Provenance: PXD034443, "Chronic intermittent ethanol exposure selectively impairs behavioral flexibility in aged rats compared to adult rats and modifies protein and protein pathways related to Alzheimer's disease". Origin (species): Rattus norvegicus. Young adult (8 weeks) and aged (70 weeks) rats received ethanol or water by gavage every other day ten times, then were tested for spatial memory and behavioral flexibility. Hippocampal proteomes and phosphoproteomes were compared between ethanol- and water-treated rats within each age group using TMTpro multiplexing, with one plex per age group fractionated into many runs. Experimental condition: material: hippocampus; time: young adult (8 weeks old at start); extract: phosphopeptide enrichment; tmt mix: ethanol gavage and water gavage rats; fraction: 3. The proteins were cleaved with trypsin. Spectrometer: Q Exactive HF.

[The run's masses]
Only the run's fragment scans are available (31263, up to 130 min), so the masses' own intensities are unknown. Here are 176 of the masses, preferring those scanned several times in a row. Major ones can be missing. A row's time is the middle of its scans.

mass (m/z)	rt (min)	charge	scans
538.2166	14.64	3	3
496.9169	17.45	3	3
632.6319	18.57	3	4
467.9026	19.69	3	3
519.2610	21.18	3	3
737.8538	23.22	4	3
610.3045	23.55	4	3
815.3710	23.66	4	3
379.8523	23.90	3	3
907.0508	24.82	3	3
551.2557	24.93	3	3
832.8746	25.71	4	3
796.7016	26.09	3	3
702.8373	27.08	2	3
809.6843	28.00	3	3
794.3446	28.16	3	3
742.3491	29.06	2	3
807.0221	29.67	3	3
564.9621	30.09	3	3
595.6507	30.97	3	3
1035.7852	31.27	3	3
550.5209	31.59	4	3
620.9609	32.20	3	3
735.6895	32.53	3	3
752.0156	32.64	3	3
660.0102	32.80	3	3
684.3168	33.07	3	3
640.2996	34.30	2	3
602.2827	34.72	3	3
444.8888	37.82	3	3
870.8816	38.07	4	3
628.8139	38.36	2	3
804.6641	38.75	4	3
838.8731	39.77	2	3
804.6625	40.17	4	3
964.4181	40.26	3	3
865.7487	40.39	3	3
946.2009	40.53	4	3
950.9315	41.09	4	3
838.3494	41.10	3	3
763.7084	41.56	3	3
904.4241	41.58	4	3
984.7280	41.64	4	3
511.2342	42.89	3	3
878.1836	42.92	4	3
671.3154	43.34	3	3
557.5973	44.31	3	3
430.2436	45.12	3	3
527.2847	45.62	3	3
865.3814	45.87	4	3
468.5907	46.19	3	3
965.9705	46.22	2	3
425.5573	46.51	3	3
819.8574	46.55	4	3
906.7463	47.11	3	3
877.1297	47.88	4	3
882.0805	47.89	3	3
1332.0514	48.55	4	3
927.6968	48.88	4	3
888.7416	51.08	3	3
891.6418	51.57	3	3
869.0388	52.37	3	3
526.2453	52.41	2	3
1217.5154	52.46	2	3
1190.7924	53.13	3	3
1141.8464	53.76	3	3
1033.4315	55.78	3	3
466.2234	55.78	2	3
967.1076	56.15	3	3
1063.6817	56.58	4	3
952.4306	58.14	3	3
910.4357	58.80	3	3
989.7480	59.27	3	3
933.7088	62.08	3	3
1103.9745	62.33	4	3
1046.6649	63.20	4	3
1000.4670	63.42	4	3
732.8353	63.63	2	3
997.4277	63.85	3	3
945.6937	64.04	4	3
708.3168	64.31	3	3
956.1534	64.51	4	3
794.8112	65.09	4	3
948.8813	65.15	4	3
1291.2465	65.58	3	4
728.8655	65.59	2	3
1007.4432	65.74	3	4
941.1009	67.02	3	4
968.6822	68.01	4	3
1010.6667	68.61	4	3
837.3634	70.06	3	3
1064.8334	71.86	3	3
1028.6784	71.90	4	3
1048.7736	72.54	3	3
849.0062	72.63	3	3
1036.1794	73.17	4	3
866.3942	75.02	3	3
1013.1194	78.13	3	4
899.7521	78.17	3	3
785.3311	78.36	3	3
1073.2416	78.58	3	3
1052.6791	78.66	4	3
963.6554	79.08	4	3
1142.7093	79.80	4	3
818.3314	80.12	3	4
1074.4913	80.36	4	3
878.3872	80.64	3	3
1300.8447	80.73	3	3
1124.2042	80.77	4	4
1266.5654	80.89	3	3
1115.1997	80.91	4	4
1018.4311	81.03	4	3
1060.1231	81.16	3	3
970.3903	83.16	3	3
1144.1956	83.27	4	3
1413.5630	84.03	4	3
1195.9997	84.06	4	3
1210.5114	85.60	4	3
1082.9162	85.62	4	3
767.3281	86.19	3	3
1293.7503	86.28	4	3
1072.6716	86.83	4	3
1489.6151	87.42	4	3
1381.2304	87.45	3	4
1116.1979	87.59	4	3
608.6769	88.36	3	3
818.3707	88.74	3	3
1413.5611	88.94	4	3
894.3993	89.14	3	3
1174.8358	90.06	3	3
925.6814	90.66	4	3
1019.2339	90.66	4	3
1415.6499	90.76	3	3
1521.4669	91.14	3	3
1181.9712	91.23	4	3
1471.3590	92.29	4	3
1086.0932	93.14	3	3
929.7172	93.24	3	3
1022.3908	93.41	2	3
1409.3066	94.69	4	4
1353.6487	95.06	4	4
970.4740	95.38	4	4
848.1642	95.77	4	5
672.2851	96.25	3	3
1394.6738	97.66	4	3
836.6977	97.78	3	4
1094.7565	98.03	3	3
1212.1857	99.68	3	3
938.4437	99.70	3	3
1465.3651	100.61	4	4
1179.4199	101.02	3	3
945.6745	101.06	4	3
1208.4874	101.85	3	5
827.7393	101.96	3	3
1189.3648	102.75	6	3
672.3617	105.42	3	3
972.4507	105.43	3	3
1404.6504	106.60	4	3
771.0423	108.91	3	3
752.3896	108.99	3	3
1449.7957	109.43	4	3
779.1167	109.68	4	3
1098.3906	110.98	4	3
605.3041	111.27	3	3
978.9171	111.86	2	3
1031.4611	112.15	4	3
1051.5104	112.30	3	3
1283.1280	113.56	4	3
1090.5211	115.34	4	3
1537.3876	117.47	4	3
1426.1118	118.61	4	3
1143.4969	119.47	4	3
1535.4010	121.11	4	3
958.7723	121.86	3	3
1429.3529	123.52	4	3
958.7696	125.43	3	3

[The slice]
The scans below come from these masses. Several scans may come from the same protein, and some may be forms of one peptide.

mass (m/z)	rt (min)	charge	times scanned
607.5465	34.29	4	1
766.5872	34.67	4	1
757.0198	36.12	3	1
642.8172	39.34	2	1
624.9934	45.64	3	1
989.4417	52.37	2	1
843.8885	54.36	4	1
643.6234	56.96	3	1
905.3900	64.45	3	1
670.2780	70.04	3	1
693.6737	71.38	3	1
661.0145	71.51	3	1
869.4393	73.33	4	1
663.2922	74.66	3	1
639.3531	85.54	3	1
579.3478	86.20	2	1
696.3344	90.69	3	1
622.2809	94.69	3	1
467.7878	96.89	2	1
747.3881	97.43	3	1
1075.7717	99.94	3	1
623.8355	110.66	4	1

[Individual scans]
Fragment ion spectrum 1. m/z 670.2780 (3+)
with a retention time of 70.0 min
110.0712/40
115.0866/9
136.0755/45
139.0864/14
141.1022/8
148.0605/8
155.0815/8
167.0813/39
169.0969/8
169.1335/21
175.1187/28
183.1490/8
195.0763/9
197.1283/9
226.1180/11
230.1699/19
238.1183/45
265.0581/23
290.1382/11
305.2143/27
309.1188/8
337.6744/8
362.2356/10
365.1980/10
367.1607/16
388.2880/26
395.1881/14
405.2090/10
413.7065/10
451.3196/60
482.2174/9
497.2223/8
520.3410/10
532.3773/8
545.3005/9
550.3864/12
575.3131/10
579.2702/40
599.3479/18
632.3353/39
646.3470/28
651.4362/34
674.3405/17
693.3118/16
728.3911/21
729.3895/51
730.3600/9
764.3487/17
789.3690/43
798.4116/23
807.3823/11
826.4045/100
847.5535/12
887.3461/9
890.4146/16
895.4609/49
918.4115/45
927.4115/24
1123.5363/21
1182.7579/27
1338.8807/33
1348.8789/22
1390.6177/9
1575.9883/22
Assigned peaks: {"y1": 175.1187, "y3": 405.2090, "y5": 575.3131, "y6": 632.3353, "y7": 729.3895, "y7(2+)": 365.1980, "y9(2+)": 497.2223, "b1": 362.2356, "b6": 887.3461, "y8-98": 798.4116, "y9-98": 895.4609, "b4-98": 545.3005, "b5-98": 674.3405, "b6-98": 789.3690, "b7-98": 918.4115, "cleaved tag": 305.2143}
Putative peptide: [+304.2071]-GGGS[+79.9663]EDEPS[+79.9663]PGGLTER
Assignment confidence: 99%
Source protein: mRNA cap guanine-N(7) methyltransferase (Rnmt, Q5U2U7)

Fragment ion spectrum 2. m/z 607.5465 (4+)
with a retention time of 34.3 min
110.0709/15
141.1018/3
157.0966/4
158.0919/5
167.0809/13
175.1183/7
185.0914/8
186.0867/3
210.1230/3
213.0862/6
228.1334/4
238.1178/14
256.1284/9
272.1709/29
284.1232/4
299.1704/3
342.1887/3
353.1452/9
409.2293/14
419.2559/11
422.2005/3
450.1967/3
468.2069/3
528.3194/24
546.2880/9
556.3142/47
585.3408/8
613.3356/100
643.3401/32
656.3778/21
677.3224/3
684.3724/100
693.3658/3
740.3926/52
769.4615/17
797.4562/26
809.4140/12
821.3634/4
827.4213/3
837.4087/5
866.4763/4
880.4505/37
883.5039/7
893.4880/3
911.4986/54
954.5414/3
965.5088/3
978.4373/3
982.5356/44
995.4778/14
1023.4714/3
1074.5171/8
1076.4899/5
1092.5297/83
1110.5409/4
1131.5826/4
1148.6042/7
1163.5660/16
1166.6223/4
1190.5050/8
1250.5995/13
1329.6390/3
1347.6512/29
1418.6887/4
Assigned peaks: {"y1": 175.1183, "y2": 272.1709, "y3": 409.2293, "y4": 546.2880, "y5": 643.3401, "y6": 740.3926, "y10": 1190.5050, "y12(3+)": 450.1967, "b2": 419.2559, "b3": 556.3142, "b4": 613.3356, "b5": 684.3724, "b6": 797.4562, "b7": 911.4986, "b8": 982.5356, "b10": 1166.6223, "y1-17": 158.0919, "y7-98": 809.4140, "y8-98": 880.4505, "y9-98": 995.4778, "y10-98": 1092.5297, "y11-98": 1163.5660, "y12-98": 1250.5995, "y13-98": 1347.6512, "y14-98": 1418.6887, "b7-18": 893.4880, "b8-17": 965.5088, "b10-18": 1148.6042, "a3": 528.3194, "a4": 585.3408, "a5": 656.3778, "a6": 769.4615, "a7": 883.5039, "a8": 954.5414, "internal PS-28": 157.0966, "internal PS-18": 167.0809, "internal PS": 185.0914, "internal NA": 186.0867, "internal PD": 213.0862, "internal IN": 228.1334, "internal APS-18": 238.1178, "internal APS": 256.1284, "internal APD": 284.1232, "internal AIN": 299.1704, "internal PSAPD": 468.2069, "immonium H": 110.0709}
Putative peptide: [+304.2071]-GGHGAINAPSAPDAS[+79.9663]PPHHPR
Assignment confidence: 99%
Source protein: non-specific serine/threonine protein kinase (rCG_54042, A6JB87)

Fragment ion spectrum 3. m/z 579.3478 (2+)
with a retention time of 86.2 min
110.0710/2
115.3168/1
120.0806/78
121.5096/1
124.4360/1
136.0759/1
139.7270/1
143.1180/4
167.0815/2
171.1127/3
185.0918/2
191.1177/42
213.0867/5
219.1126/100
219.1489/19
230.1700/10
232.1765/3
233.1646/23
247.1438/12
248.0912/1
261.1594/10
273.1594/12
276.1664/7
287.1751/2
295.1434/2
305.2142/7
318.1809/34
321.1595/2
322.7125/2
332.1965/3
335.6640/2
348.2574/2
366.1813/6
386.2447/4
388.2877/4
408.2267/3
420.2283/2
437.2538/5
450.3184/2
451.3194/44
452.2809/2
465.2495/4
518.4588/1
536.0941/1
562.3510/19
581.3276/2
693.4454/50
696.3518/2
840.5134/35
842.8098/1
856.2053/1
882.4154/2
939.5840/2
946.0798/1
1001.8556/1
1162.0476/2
Assigned peaks: {"y1": 451.3194, "y3": 693.4454, "y4": 840.5134, "y5": 939.5840, "b2": 219.1126, "b3": 318.1809, "b4": 465.2495, "y2-18": 562.3510, "a2": 191.1177, "a4": 437.2538, "internal AV-28": 143.1180, "internal AV": 171.1127, "internal VF-28": 219.1489, "internal FI-28": 233.1646, "internal VF": 247.1438, "internal FI": 261.1594, "immonium F": 120.0806, "cleaved tag": 305.2142}
Putative peptide: FAVFIEK[+304.2071]
Assignment confidence: 80%
Source protein: Alpha-internexin (Ina, P23565), if the peptide is right

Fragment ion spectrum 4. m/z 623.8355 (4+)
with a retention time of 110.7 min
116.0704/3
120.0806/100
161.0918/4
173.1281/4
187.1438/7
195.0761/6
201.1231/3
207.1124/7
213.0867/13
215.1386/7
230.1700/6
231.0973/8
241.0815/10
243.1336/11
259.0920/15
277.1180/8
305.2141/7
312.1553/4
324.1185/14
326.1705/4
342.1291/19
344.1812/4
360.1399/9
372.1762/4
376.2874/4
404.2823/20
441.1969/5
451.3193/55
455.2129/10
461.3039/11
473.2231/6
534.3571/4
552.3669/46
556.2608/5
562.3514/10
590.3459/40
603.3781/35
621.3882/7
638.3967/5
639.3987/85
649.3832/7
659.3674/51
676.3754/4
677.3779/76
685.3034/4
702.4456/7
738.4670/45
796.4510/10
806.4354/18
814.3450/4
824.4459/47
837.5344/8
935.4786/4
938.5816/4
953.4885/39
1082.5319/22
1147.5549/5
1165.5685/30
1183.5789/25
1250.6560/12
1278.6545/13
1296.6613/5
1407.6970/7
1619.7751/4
Assigned peaks: {"y1": 451.3193, "y2": 552.3669, "y3": 639.3987, "y4": 738.4670, "y5": 837.5344, "y6": 938.5816, "b1": 404.2823, "b2": 461.3039, "b3": 590.3459, "b4": 677.3779, "b5": 824.4459, "b6": 953.4885, "b7": 1082.5319, "b8": 1183.5789, "b9": 1296.6613, "y2-18": 534.3571, "y3-18": 621.3882, "b4-18": 659.3674, "b5-18": 806.4354, "b6-18": 935.4786, "b8-18": 1165.5685, "b9-18": 1278.6545, "b10-18": 1407.6970, "a1": 376.2874, "a3": 562.3514, "a4": 649.3832, "a5": 796.4510, "internal TV-28": 173.1281, "internal TL-28": 187.1438, "internal TV": 201.1231, "internal ET-18": 213.0867, "internal TL": 215.1386, "internal ET": 231.0973, "internal EE-18": 241.0815, "internal LE": 243.1336, "internal EE": 259.0920, "internal FE": 277.1180, "internal ETL-18": 326.1705, "internal EET-18": 342.1291, "internal ETL": 344.1812, "internal EET": 360.1399, "internal LEE": 372.1762, "internal EETL": 473.2231, "immonium F": 120.0806, "cleaved tag": 305.2141}
Putative peptide: [+304.2071]-VGESFEETLEETVVSTK[+304.2071]
Assignment confidence: 99%
Source protein: Alpha-internexin (Ina, P23565)

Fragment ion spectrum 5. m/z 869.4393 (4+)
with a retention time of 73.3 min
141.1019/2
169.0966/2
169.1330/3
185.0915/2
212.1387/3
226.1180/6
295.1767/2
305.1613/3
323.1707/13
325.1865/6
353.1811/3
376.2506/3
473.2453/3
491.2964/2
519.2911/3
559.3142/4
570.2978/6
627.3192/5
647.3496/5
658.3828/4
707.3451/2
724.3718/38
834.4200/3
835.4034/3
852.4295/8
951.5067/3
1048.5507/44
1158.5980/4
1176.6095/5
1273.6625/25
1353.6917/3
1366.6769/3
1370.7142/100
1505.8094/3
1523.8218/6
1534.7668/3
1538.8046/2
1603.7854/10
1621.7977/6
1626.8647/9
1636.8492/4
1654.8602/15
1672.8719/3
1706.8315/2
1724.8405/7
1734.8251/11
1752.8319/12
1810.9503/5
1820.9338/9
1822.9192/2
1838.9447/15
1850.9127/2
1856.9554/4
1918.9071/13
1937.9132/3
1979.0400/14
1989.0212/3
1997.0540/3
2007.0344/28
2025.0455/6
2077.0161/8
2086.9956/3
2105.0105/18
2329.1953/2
Assigned peaks: {"y5": 473.2453, "y6": 570.2978, "y7": 627.3192, "y8": 724.3718, "y9": 852.4295, "y10": 951.5067, "y11": 1048.5507, "y12": 1176.6095, "y13": 1273.6625, "y14": 1370.7142, "y16": 1538.8046, "b1": 376.2506, "b10": 1366.6769, "b12": 1534.7668, "b13": 1621.7977, "b14": 1752.8319, "b18": 2105.0105, "y7-18(2+)": 305.1613, "y8-17": 707.3451, "y9-18": 834.4200, "y9-17": 835.4034, "y12-18": 1158.5980, "y14-17": 1353.6917, "b3-98": 559.3142, "b4-98": 658.3828, "b13-98": 1523.8218, "b13-18": 1603.7854, "b14-98": 1654.8602, "b14-18": 1734.8251, "b16-98": 1838.9447, "b16-18": 1918.9071, "b18-98": 2007.0344, "b18-18": 2086.9956, "b21-98": 2329.1953, "a14": 1724.8405, "a18": 2077.0161, "internal PA-28": 141.1019, "internal PA": 169.0966, "internal PS": 185.0915, "internal PQ": 226.1180, "internal PPQ": 323.1707, "internal QPV": 325.1865, "internal PSPA": 353.1811, "internal PPQPV": 519.2911, "internal PPQPVQ": 647.3496}
Putative peptide: [+304.2071]-ANS[+79.9663]VQASRPAPASMPSPAPPQPVQPGPPGGSR
Assignment confidence: 85%
Runners-up: [+304.2071]-ANSVQAS[+79.9663]RPAPASMPSPAPPQPVQPGPPGGSR (confidence 15%)
Same sequence; the site is what is uncertain.
Source protein: Rabphilin-3A (Rph3a, P47709)

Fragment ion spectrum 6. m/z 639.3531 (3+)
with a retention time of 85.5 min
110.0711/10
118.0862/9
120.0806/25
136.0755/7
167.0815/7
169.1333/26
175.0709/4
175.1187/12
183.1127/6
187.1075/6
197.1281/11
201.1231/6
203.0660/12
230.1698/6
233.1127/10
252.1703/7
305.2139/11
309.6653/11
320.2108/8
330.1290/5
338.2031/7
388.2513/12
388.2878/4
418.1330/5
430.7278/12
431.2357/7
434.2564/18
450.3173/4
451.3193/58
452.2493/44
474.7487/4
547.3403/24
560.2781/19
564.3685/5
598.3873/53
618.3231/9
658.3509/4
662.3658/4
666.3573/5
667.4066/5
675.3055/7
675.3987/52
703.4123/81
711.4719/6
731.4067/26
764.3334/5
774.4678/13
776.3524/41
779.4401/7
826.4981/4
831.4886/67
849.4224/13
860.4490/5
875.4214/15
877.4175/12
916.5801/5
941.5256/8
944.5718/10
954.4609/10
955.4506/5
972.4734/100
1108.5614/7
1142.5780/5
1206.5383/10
Assigned peaks: {"y1": 175.1187, "y4": 431.2357, "y5": 560.2781, "y6": 675.3055, "y7": 776.3524, "y8": 875.4214, "y9": 972.4734, "y11": 1142.5780, "b1": 434.2564, "b2": 547.3403, "b3": 675.3987, "b4": 774.4678, "b5": 831.4886, "b6": 944.5718, "y9-18": 954.4609, "y9-17": 955.4506, "a6": 916.5801, "cleaved tag": 305.2139}
Putative peptide: [+304.2071]-ELQVGIPVTDEAGQR
Assignment confidence: 99%
Source protein: Sideroflexin-3 (Sfxn3, Q9JHY2)

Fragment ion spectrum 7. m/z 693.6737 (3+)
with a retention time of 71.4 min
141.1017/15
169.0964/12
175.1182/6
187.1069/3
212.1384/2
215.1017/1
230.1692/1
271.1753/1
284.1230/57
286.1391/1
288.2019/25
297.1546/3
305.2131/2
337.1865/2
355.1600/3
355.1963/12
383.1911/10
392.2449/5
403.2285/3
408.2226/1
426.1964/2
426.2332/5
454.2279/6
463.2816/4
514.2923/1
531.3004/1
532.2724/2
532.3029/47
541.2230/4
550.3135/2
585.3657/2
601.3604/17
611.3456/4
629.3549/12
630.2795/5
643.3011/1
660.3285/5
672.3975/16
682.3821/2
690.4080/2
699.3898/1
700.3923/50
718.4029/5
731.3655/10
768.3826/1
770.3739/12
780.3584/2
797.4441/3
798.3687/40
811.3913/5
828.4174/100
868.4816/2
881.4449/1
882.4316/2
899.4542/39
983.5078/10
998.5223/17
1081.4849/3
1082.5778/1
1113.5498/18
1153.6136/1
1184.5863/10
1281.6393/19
Assigned peaks: {"y1": 175.1182, "y2": 288.2019, "y3": 403.2285, "y4": 532.2724, "y5": 660.3285, "y6": 731.3655, "y7": 828.4174, "y8": 899.4542, "y9": 998.5223, "y10": 1113.5498, "y11": 1184.5863, "y12": 1281.6393, "b1": 392.2449, "b2": 463.2816, "b3": 630.2795, "b5": 798.3687, "b8": 1081.4849, "y2-17": 271.1753, "y5-17": 643.3011, "y7-17": 811.3913, "y8-18": 881.4449, "y8-17": 882.4316, "b3-98": 532.3029, "b4-98": 629.3549, "b5-98": 700.3923, "b5-18": 780.3584, "b6-98": 797.4441, "b7-98": 868.4816, "b8-98": 983.5078, "b9-98": 1082.5778, "b10-98": 1153.6136, "a5": 770.3739, "internal PA-28": 141.1017, "internal PA": 169.0964, "internal DV-28": 187.1069, "internal DV": 215.1017, "internal PAD": 284.1230, "internal ADV": 286.1391, "internal PAQ": 297.1546, "internal PAPA": 337.1865, "internal APAD": 355.1600, "internal PADV": 383.1911, "internal PAQE": 426.1964, "internal PADVA": 454.2279, "internal PAQED": 541.2230, "cleaved tag": 305.2131}
Putative peptide: [+304.2071]-SAS[+79.9663]PAPADVAPAQEDLR
Assignment confidence: 99%
Source protein: Ras GTPase-activating protein-binding protein 1 (G3bp1, D3ZYS7)

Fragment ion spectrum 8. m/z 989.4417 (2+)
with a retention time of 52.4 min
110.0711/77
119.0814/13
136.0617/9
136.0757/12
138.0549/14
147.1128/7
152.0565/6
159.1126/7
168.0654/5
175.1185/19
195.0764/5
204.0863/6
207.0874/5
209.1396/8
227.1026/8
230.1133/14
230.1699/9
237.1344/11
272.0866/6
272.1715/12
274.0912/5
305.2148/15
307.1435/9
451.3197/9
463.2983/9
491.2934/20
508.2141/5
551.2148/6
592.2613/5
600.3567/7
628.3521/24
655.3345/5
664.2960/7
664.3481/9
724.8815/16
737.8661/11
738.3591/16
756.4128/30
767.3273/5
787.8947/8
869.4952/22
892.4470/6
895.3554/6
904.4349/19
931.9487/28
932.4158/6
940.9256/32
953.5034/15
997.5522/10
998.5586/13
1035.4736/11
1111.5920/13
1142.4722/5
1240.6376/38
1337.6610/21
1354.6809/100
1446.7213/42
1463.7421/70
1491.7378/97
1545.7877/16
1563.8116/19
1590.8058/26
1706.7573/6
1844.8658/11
Assigned peaks: {"b1": 491.2934, "b2": 628.3521, "b3": 756.4128, "b4": 869.4952, "b5": 997.5522, "b6": 1111.5920, "b7": 1240.6376, "b8": 1354.6809, "b9": 1491.7378, "b10": 1590.8058, "b8-17": 1337.6610, "b9-17(2+)": 737.8661, "a1": 463.2983, "a2": 600.3567, "a9": 1463.7421, "internal HV-28": 209.1396, "internal HV": 237.1344, "immonium H": 110.0711, "cleaved tag": 305.2148}
Putative peptide: [+304.2071]-WHQLQNENHVSS[+79.9663]D
Assignment confidence: 85%
Runners-up: [+304.2071]-WHQLQNENHVS[+79.9663]SD (confidence 15%)
Same sequence; the site is what is uncertain.
Source protein: Rabphilin-3A (Rph3a, P47709)

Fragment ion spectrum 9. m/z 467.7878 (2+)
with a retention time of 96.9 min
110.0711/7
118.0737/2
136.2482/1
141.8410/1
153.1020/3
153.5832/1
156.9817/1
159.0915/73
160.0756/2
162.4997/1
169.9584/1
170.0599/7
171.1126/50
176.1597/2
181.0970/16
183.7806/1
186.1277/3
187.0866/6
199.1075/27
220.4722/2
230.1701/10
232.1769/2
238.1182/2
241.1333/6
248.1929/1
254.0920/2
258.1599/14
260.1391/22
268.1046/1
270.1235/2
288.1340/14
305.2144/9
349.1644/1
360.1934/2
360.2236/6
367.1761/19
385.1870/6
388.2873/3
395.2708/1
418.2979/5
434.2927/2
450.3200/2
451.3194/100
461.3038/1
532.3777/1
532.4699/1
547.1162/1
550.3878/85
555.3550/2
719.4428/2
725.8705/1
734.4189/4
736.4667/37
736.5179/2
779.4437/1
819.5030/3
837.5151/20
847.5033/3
Assigned peaks: none made
Putative peptide: unidentified

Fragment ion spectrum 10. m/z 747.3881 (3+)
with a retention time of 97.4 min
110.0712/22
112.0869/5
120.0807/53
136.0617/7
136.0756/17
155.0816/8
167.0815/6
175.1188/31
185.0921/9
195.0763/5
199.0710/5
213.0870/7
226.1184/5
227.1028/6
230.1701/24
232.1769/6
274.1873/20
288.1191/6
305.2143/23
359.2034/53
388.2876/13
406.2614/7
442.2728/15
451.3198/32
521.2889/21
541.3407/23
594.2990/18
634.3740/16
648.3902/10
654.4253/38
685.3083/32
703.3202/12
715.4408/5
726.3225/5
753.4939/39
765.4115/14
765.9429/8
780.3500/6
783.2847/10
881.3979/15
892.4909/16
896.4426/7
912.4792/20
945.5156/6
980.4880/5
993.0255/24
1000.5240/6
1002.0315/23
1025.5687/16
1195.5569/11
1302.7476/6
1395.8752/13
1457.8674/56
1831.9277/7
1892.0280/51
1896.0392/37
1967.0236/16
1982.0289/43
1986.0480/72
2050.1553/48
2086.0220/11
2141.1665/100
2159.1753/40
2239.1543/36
Assigned peaks: {"y1": 175.1188, "y3": 359.2034, "y6": 783.2847, "b1": 406.2614, "b2": 521.2889, "b3": 634.3740, "b4": 765.4115, "b5": 912.4792, "b6": 1025.5687, "b7": 1457.8674, "y6-98": 685.3083, "b10-98(2+)": 892.4909, "immonium R-17": 112.0869, "immonium F": 120.0807, "cleaved tag": 305.2143}
Putative peptide: [+304.2071]-TDLMFLK[+304.2071]PC[+57.0215]S[+79.9663]PSR
Assignment confidence: 99%
Source protein: Protocadherin 10 (Pcdh10, D3ZRX7)

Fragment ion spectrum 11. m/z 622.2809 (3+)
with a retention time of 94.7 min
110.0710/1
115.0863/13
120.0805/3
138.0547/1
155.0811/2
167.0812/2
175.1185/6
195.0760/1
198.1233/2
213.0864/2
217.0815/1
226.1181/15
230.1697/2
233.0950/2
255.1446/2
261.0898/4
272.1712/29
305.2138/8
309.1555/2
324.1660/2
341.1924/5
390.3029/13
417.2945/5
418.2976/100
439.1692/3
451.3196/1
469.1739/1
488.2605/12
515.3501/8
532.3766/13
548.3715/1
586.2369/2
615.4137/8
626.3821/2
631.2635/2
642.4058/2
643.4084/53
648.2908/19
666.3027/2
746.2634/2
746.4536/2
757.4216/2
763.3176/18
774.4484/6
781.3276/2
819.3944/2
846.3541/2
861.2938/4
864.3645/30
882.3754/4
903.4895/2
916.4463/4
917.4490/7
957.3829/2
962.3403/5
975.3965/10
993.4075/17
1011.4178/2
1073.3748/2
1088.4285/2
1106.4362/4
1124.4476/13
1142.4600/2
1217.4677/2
Assigned peaks: {"y1": 175.1185, "y2": 272.1712, "y3": 439.1692, "y4": 586.2369, "y5": 746.2634, "y6": 861.2938, "y7": 962.3403, "b1": 418.2976, "b2": 515.3501, "b3": 643.4084, "b4": 774.4484, "b5": 903.4895, "y2-17": 255.1446, "y3-98": 341.1924, "y4-98": 488.2605, "y5-98": 648.2908, "y6-98": 763.3176, "y7-98": 864.3645, "y8-98": 993.4075, "y8-18": 1073.3748, "y9-98": 1124.4476, "b3-17": 626.3821, "b4-17": 757.4216, "a1": 390.3029, "a3": 615.4137, "a4": 746.4536, "internal PQ-28": 198.1233, "internal TD": 217.0815, "internal PQ": 226.1181, "internal ME-28": 233.0950, "internal ME": 261.0898, "immonium F": 120.0805, "cleaved tag": 305.2138}
Putative peptide: [+304.2071]-LPQMETDC[+57.0215]FS[+79.9663]PR
Assignment confidence: 99%
Source protein: Ubiquitin protein ligase E3 component n-recognin 4 (Ubr4, F1LQI5)

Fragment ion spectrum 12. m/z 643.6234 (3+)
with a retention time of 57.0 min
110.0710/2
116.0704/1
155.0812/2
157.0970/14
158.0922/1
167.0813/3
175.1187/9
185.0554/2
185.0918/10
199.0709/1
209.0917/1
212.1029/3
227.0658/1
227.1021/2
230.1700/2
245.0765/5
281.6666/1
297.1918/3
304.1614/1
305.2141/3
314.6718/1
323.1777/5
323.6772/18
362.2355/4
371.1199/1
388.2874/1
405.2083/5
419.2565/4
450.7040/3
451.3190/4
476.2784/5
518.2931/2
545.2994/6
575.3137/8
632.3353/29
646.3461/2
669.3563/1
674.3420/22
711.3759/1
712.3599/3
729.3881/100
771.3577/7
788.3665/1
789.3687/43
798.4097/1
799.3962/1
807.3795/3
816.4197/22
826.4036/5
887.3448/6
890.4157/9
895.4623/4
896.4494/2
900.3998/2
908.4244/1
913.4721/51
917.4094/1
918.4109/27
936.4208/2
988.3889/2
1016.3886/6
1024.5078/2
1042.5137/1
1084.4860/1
Against scan 1, this peptide measures about 79.96 Da lighter. Recurring here: that scan's b1, b6, y1, y3, y5, y6 and y7.
Assigned peaks: {"y1": 175.1187, "y2": 304.1614, "y3": 405.2083, "y4": 518.2931, "y5": 575.3137, "y6": 632.3353, "y7": 729.3881, "y8": 816.4197, "y9": 913.4721, "y10": 1042.5137, "b1": 362.2355, "b2": 419.2565, "b3": 476.2784, "b6": 887.3448, "b7": 1016.3886, "y1-17": 158.0922, "y7-18": 711.3759, "y7-17": 712.3599, "y8-18": 798.4097, "y8-17": 799.3962, "y9-18": 895.4623, "y9-17": 896.4494, "y10-18": 1024.5078, "b4-98": 545.2994, "b5-98": 674.3420, "b6-98": 789.3687, "b7-98": 918.4109, "a7": 988.3889, "internal PG": 155.0812, "internal PS-28": 157.0970, "internal PS-18": 167.0813, "internal PS": 185.0918, "internal EP-18": 209.0917, "internal PGG": 212.1029, "internal ED-18": 227.0658, "internal EP": 227.1021, "internal ED": 245.0765, "cleaved tag": 305.2141}
Putative peptide: [+304.2071]-GGGS[+79.9663]EDEPSPGGLTER
Assignment confidence: 99%
Source protein: mRNA cap guanine-N(7) methyltransferase (Rnmt, Q5U2U7)

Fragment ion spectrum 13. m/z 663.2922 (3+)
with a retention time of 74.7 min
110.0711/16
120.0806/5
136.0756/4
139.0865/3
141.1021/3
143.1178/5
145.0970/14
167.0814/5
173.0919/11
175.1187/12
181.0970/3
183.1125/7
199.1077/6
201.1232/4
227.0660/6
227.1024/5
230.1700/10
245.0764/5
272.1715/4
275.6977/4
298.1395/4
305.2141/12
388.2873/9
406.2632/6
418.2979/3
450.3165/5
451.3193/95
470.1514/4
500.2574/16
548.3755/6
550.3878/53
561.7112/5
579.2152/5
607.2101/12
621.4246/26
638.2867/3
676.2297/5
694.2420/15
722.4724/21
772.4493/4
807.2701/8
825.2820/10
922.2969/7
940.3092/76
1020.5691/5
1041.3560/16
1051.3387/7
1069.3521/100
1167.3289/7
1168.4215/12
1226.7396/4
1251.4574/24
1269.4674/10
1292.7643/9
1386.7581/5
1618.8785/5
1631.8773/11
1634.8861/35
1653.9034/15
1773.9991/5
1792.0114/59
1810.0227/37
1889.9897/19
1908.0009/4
Assigned peaks: {"y1": 451.3193, "y2": 550.3878, "y2(2+)": 275.6977, "y3": 621.4246, "y4": 722.4724, "b9": 1167.3289, "b2-98": 227.0660, "b4-98": 470.1514, "b5-98": 607.2101, "b6-98": 694.2420, "b7-98": 825.2820, "b8-98": 940.3092, "b9-98": 1069.3521, "b10-98": 1168.4215, "b11-98": 1269.4674, "internal TA-28": 145.0970, "internal TA": 173.0919, "internal VT-18": 183.1125, "internal VT": 201.1232, "internal DE": 245.0764, "immonium H": 110.0711, "cleaved tag": 305.2141}
Putative peptide: [+42.0106]-S[+79.9663]DQDHSMDEVTAVK[+304.2071]
Assignment confidence: 55%
Runners-up: [+42.0106]-SDQDHS[+79.9663]MDEVTAVK[+304.2071] (confidence 45%)
Same sequence; the site is what is uncertain.
Source protein: Transcription factor Sp1 (Sp1, Q01714)

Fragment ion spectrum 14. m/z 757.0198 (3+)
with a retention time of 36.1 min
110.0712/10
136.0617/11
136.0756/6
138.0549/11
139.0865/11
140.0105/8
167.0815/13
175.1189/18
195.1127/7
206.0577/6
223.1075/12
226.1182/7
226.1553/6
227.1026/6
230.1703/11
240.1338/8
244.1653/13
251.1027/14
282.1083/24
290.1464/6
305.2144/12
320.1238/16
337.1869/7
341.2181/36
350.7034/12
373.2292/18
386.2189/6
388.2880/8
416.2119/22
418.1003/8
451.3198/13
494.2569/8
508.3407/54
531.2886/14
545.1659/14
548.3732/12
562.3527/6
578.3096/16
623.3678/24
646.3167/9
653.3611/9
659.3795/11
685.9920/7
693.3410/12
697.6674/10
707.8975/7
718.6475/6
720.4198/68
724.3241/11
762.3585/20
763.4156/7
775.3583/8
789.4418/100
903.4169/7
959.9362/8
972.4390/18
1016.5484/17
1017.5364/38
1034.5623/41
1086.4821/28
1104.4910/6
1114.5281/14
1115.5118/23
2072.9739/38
Assigned peaks: none made
Putative peptide: no peptide assigned

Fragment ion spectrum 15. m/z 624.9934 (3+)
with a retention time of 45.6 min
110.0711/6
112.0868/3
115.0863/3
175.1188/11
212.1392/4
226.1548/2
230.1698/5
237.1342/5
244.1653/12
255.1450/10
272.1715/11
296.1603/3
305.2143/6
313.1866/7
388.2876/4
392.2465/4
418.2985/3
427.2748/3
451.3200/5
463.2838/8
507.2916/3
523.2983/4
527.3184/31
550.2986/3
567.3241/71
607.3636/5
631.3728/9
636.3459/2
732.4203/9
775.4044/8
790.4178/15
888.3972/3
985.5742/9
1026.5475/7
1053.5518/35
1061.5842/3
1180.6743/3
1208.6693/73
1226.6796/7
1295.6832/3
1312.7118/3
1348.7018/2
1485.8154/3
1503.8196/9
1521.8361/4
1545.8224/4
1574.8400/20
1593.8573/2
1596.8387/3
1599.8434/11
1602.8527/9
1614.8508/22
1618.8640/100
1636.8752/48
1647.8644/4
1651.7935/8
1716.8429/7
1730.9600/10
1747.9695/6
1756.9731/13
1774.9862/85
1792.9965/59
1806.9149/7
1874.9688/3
Assigned peaks: {"y1": 175.1188, "y2": 272.1715, "y5": 567.3241, "y8": 888.3972, "b1": 392.2465, "b2": 463.2838, "b4": 631.3728, "b5": 732.4203, "b7": 985.5742, "y2-17": 255.1450, "y5-17": 550.2986, "y6-98": 636.3459, "y8-98": 790.4178, "y13-98": 1312.7118, "b10-98": 1208.6693, "b13-98": 1503.8196, "internal PPT": 296.1603, "internal PATPR": 523.2983, "immonium R-17": 112.0868, "cleaved tag": 305.2143}
Putative peptide: [+304.2071]-SAPATPRPGS[+79.9663]PPTPR
Assignment confidence: 99%
Source protein: non-specific serine/threonine protein kinase (rCG_54042, A6JB87)

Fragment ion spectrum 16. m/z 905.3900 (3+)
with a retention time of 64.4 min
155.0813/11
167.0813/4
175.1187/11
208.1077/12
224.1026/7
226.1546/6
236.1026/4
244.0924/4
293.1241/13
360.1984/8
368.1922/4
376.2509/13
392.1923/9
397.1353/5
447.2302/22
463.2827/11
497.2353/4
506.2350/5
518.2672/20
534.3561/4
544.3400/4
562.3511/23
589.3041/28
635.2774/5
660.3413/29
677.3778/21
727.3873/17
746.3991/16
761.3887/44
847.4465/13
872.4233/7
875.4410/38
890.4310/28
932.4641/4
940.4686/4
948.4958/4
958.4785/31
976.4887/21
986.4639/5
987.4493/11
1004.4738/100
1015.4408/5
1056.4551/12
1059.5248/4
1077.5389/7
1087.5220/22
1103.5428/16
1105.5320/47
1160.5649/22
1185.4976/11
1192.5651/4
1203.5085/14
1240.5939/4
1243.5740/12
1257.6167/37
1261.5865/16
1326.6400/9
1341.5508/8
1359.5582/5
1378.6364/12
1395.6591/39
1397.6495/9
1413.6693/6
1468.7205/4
Assigned peaks: {"y1": 175.1187, "y3": 360.1984, "y4": 447.2302, "y5": 518.2672, "y6": 589.3041, "y7": 660.3413, "y8": 761.3887, "y9": 890.4310, "y10": 1004.4738, "y11": 1103.5428, "y12": 1160.5649, "y13": 1257.6167, "b1": 376.2509, "b2": 463.2827, "b3": 562.3511, "b4": 677.3778, "b8": 1203.5085, "y9-18": 872.4233, "y10-18": 986.4639, "y10-17": 987.4493, "y13-17": 1240.5939, "y14-98": 1326.6400, "y15-98": 1413.6693, "b3-18": 544.3400, "b5-98": 746.3991, "b6-98": 875.4410, "b7-98": 976.4887, "b7-18": 1056.4551, "b8-98": 1105.5320, "b8-18": 1185.4976, "b9-98": 1192.5651, "b10-98": 1359.5582, "a3": 534.3561, "internal PG": 155.0813, "internal NE": 244.0924, "internal PGVN": 368.1922, "internal PGVNE": 497.2353}
Putative peptide: [+304.2071]-ASVDS[+79.9663]ETESS[+79.9663]PGVNETAAASGQR
Assignment confidence: 98%
Source protein: mRNA cap guanine-N(7) methyltransferase (Rnmt, Q5U2U7)

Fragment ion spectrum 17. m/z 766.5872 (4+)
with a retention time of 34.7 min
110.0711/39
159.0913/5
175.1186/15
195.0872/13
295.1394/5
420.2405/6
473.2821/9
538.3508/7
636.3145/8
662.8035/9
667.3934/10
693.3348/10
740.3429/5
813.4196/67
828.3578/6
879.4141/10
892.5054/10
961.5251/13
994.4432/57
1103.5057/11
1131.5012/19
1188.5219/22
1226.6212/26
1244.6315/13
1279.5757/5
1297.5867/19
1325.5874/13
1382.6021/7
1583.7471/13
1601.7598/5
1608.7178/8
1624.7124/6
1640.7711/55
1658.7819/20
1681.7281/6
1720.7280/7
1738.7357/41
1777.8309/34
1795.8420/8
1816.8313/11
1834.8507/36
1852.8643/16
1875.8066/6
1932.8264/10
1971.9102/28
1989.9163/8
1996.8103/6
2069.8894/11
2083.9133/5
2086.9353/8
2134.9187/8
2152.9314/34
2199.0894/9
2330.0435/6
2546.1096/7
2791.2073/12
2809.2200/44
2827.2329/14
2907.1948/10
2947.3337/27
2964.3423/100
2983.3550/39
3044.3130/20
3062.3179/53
Assigned peaks: {"y1": 175.1186, "y4": 473.2821, "y8": 813.4196, "y12(2+)": 662.8035, "y17": 1681.7281, "y18": 1738.7357, "y19": 1875.8066, "y20": 1932.8264, "y21": 2069.8894, "b1": 420.2405, "b3": 636.3145, "b4": 693.3348, "b5": 879.4141, "b6": 994.4432, "b7": 1131.5012, "b8": 1188.5219, "b9": 1325.5874, "b10": 1382.6021, "b14": 1624.7124, "b18": 2083.9133, "y12-98": 1226.6212, "y17-98": 1583.7471, "y18-98": 1640.7711, "y18-18": 1720.7280, "y19-98": 1777.8309, "y20-98": 1834.8507, "y21-98": 1971.9102, "y22-98": 2086.9353, "y24-98": 2330.0435, "y26-98": 2546.1096, "b19-98": 2152.9314, "a7": 1103.5057, "a9": 1297.5867, "internal HG": 195.0872, "immonium H": 110.0711, "immonium W": 159.0913}
Putative peptide: [+304.2071]-DSEGWDHGHGGGAGDTSRS[+79.9663]PGGEQGLR
Assignment confidence: 90%
Runners-up: [+304.2071]-DSEGWDHGHGGGAGDTS[+79.9663]RSPGGEQGLR (confidence 5%)
Same sequence; the site is what is uncertain.
Source protein: Rabphilin-3A (Rph3a, P47709)

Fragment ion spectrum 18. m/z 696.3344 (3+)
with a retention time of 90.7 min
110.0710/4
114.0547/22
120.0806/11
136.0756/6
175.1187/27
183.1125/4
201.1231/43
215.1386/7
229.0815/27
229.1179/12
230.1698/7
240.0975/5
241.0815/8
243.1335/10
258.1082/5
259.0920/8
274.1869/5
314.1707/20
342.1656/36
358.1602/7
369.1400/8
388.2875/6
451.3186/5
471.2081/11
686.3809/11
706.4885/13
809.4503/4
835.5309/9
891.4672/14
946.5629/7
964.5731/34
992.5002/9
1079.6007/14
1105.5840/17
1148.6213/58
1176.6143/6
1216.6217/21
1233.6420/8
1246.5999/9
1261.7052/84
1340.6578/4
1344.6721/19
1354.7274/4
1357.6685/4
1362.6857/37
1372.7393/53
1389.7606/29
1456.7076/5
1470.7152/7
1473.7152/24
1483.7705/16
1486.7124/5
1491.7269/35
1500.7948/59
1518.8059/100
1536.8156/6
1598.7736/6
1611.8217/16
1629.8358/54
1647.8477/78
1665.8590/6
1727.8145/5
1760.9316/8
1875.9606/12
Assigned peaks: {"y1": 175.1187, "y2": 274.1869, "y3": 706.4885, "y4": 835.5309, "y5": 964.5731, "y6": 1079.6007, "y7": 1246.5999, "b1": 114.0547, "b2": 229.0815, "b3": 342.1656, "b4": 471.2081, "y5-18": 946.5629, "y7-98": 1148.6213, "y8-98": 1261.7052, "y9-98": 1389.7606, "y9-17": 1470.7152, "y10-98": 1518.8059, "y10-18": 1598.7736, "y11-98": 1647.8477, "y11-18": 1727.8145, "y12-98": 1760.9316, "y13-98": 1875.9606, "a3": 314.1707, "internal DL-28": 201.1231, "internal LE-28": 215.1386, "internal DL": 229.1179, "internal EQ-18": 240.0975, "internal EE-18": 241.0815, "internal LE": 243.1335, "internal EQ": 258.1082, "internal EE": 259.0920, "internal DLE": 358.1602}
Putative peptide: [+42.0106]-ADLEEQLS[+79.9663]DEEK[+304.2071]VR
Assignment confidence: 99%
Source protein: F-actin-capping protein subunit alpha-2 (Capza2, Q3T1K5)

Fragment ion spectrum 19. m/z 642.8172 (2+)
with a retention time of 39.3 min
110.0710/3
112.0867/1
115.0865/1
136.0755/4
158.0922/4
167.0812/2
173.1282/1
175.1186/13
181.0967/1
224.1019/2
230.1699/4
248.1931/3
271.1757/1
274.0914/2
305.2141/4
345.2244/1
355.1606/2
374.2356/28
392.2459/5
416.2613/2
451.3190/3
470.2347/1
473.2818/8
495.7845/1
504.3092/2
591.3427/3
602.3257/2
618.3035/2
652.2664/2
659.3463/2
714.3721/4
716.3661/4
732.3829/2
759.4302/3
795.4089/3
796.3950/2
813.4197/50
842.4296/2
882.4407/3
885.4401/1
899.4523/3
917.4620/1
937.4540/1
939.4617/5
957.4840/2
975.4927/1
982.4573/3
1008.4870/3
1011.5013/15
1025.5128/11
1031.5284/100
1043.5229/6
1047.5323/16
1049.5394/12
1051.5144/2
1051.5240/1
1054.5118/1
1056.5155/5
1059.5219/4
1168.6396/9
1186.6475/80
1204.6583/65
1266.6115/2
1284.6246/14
Relative to scan 17, this peptide measures about 1778.70 Da lighter. Recurring here: scan 17's y1, y4 and y8.
Assigned peaks: {"y1": 175.1186, "y3": 345.2244, "y4": 473.2818, "y5": 602.3257, "y6": 659.3463, "y7": 716.3661, "y8": 813.4197, "y1-17": 158.0922, "y2-17": 271.1757, "y8-18": 795.4089, "y8-17": 796.3950, "b5-98": 714.3721, "b6-98": 842.4296, "b7-98": 899.4523, "precursor": 1284.6246, "immonium R-17": 112.0867, "cleaved tag": 305.2141}
Putative peptide: [+304.2071]-S[+79.9663]PGGEQGLR
Assignment confidence: 99%
Source protein: Rabphilin-3A (Rph3a, P47709)

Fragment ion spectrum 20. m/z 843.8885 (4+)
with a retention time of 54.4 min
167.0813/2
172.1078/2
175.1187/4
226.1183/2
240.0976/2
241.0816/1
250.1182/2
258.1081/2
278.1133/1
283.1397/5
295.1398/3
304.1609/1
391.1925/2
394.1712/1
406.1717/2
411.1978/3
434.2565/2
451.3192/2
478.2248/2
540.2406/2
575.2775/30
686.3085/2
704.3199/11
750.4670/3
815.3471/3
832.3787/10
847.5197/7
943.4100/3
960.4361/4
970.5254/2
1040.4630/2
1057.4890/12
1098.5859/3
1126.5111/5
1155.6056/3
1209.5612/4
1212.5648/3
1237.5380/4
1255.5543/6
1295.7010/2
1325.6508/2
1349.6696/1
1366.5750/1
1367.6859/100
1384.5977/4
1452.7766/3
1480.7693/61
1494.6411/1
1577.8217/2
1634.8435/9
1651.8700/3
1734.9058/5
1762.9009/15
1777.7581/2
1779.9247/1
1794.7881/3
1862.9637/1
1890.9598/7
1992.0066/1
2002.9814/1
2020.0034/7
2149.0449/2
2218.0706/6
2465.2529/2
Assigned peaks: {"y1": 175.1187, "y2": 304.1609, "y3": 391.1925, "y4": 478.2248, "y5": 575.2775, "y6": 704.3199, "y7": 832.3787, "y8": 960.4361, "y9": 1057.4890, "b1": 434.2565, "b6": 970.5254, "b7": 1098.5859, "b8": 1155.6056, "b10": 1367.6859, "b11": 1480.7693, "b12": 1577.8217, "b13": 1634.8435, "b14": 1762.9009, "b15": 1890.9598, "b16": 2020.0034, "b17": 2149.0449, "y6-18": 686.3085, "y7-17": 815.3471, "y8-17": 943.4100, "y9-17": 1040.4630, "y10-98": 1126.5111, "y11-98": 1255.5543, "y12-98": 1384.5977, "y16-98": 1794.7881, "b10-18": 1349.6696, "b16-17": 2002.9814, "b18-98": 2218.0706, "a11": 1452.7766, "a14": 1734.9058, "a15": 1862.9637, "a16": 1992.0066, "internal PQ": 226.1183, "internal EQ-18": 240.0976, "internal EQ": 258.1081, "internal QGP": 283.1397, "internal PGQQ": 411.1978, "internal PGQQE": 540.2406}
Putative peptide: [+304.2071]-EGPRPEQGPDIPGQQEES[+79.9663]PQQEPSSER
Assignment confidence: 99%
Source protein: non-specific serine/threonine protein kinase (rCG_54042, A6JB87)

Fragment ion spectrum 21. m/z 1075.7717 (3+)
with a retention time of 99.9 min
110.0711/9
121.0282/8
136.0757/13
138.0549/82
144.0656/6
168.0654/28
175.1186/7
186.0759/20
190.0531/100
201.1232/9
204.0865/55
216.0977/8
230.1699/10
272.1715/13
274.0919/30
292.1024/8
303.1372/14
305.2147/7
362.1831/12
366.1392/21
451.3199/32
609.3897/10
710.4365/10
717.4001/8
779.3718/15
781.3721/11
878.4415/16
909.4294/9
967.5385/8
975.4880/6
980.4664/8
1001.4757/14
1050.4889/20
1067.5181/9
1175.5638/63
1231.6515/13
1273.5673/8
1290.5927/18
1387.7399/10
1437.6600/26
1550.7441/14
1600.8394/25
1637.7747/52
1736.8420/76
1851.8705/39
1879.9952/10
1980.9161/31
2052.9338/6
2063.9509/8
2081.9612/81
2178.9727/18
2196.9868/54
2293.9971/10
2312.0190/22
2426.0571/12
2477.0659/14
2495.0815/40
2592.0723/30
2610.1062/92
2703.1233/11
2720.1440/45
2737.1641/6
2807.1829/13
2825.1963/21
Assigned peaks: {"y1": 175.1186, "y2": 272.1715, "y6": 717.4001, "y8": 975.4880, "y10": 1175.5638, "y11": 1290.5927, "y12": 1437.6600, "y13": 1550.7441, "y14": 1637.7747, "y15": 1736.8420, "y16": 1851.8705, "y17": 1980.9161, "y18": 2081.9612, "y19": 2196.9868, "y20": 2312.0190, "y21": 2426.0571, "b1": 190.0531, "b2": 303.1372, "y11-17": 1273.5673, "y18-18": 2063.9509, "y19-18": 2178.9727, "y20-18": 2293.9971, "y22-98": 2495.0815, "y23-98": 2610.1062, "y25-98": 2825.1963, "internal LS": 201.1232, "internal SQ": 216.0977}
Putative peptide: [+42.0106]-M[+15.9949]LSQDS[+79.9663]NDDTEDVSLFDAEEETTSRPR
Assignment confidence: 55%
Runners-up: [+42.0106]-M[+15.9949]LS[+79.9663]QDSNDDTEDVSLFDAEEETTSRPR (confidence 40%)
Same sequence; the site is what is uncertain.
Source protein: Golgi apparatus membrane protein TVP23 homolog (Tvp23b, A6HFC9)

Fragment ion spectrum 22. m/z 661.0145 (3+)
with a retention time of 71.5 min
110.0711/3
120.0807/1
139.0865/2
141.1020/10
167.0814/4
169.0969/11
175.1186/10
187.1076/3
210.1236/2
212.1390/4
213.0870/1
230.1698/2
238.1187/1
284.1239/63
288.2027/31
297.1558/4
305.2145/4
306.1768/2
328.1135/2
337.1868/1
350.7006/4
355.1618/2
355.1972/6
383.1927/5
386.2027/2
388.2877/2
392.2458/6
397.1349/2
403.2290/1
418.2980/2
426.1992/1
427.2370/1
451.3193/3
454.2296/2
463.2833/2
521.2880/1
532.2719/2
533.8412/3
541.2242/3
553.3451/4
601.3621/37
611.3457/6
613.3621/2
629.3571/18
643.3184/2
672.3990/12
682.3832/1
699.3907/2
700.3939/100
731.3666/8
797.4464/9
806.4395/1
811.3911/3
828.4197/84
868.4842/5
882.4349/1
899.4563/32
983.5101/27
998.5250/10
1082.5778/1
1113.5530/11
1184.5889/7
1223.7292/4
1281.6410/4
Relative to scan 7, this peptide measures about 97.98 Da lighter. Shared peaks include scan 7's y4, y6, y7, y8, y9, y10, y11 and y12. Moved by the same mass: that scan's b5 to 700.3939, b8 to 983.5101.
Assigned peaks: {"y1": 175.1186, "y2": 288.2027, "y3": 403.2290, "y4": 532.2719, "y6": 731.3666, "y7": 828.4197, "y8": 899.4563, "y9": 998.5250, "y10": 1113.5530, "y11": 1184.5889, "y12": 1281.6410, "b1": 392.2458, "b2": 463.2833, "b4": 629.3571, "b5": 700.3939, "b6": 797.4464, "b7": 868.4842, "b8": 983.5101, "b9": 1082.5778, "y3-17": 386.2027, "y7-17": 811.3911, "y8-17": 882.4349, "b4-18": 611.3457, "b5-18": 682.3832, "a4": 601.3621, "a5": 672.3990, "internal S[-18.0106]P-28": 139.0865, "internal PA-28": 141.1020, "internal S[-18.0106]P": 167.0814, "internal PA": 169.0969, "internal AS[-18.0106]P": 238.1187, "internal PAD": 284.1239, "internal PAQ": 297.1558, "internal PAPA": 337.1868, "internal APAD": 355.1618, "internal PADV": 383.1927, "internal PAQE": 426.1992, "internal PADVA": 454.2296, "internal PAQED": 541.2242, "cleaved tag": 305.2145}
Putative peptide: [+304.2071]-SAS[-18.0106]PAPADVAPAQEDLR
Assignment confidence: 85%
Source protein: Ras GTPase-activating protein-binding protein 1 (G3bp1, D3ZYS7)

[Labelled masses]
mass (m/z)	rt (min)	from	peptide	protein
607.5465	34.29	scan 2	[+304.2071]-GGHGAINAPSAPDAS[+79.9663]PPHHPR	non-specific serine/threonine protein kinase (A6JB87)
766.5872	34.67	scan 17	[+304.2071]-DSEGWDHGHGGGAGDTSRS[+79.9663]PGGEQGLR (site uncertain)	Rph3a
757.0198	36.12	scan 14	unknown	-
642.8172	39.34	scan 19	[+304.2071]-S[+79.9663]PGGEQGLR	Rph3a
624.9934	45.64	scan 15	[+304.2071]-SAPATPRPGS[+79.9663]PPTPR	non-specific serine/threonine protein kinase (A6JB87)
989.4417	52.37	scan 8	[+304.2071]-WHQLQNENHVSS[+79.9663]D (site uncertain)	Rph3a
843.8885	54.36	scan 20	[+304.2071]-EGPRPEQGPDIPGQQEES[+79.9663]PQQEPSSER	non-specific serine/threonine protein kinase (A6JB87)
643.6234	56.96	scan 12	[+304.2071]-GGGS[+79.9663]EDEPSPGGLTER	Rnmt
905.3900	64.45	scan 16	[+304.2071]-ASVDS[+79.9663]ETESS[+79.9663]PGVNETAAASGQR	Rnmt
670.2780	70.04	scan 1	[+304.2071]-GGGS[+79.9663]EDEPS[+79.9663]PGGLTER	Rnmt
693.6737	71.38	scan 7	[+304.2071]-SAS[+79.9663]PAPADVAPAQEDLR	G3bp1
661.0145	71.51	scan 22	[+304.2071]-SAS[-18.0106]PAPADVAPAQEDLR	G3bp1
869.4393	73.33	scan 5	[+304.2071]-ANS[+79.9663]VQASRPAPASMPSPAPPQPVQPGPPGGSR (site uncertain)	Rph3a
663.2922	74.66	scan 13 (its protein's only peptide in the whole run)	[+42.0106]-S[+79.9663]DQDHSMDEVTAVK[+304.2071] (site uncertain)	Sp1 (rests on one peptide)
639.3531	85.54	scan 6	[+304.2071]-ELQVGIPVTDEAGQR	Sfxn3
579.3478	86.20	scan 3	FAVFIEK[+304.2071] (uncertain)	Ina, if the peptide is right
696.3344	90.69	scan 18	[+42.0106]-ADLEEQLS[+79.9663]DEEK[+304.2071]VR	Capza2
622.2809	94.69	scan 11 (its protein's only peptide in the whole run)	[+304.2071]-LPQMETDC[+57.0215]FS[+79.9663]PR	Ubr4 (rests on one peptide)
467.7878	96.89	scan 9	unknown	-
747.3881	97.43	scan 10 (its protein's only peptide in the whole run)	[+304.2071]-TDLMFLK[+304.2071]PC[+57.0215]S[+79.9663]PSR	Pcdh10 (rests on one peptide)
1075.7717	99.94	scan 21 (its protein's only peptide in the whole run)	[+42.0106]-M[+15.9949]LSQDS[+79.9663]NDDTEDVSLFDAEEETTSRPR (site uncertain)	Tvp23b (rests on one peptide)
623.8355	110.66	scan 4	[+304.2071]-VGESFEETLEETVVSTK[+304.2071]	Ina

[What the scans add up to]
- Scans 1, 12 and 16: 2 peptides of mRNA cap guanine-N(7) methyltransferase (Rnmt, Q5U2U7). These scans cover residues 7-29 and 91-106 of its 461 residues.
- Scans 2, 15 and 20: 3 peptides of non-specific serine/threonine protein kinase (rCG_54042, A6JB87). These scans cover residues 705-719, 772-798 and 1123-1143 of its 1234 residues.
- Scans 5, 8, 17 and 19: 4 peptides of Rabphilin-3A (Rph3a, P47709). These scans cover residues 244-270, 272-303 and 672-684 of its 684 residues.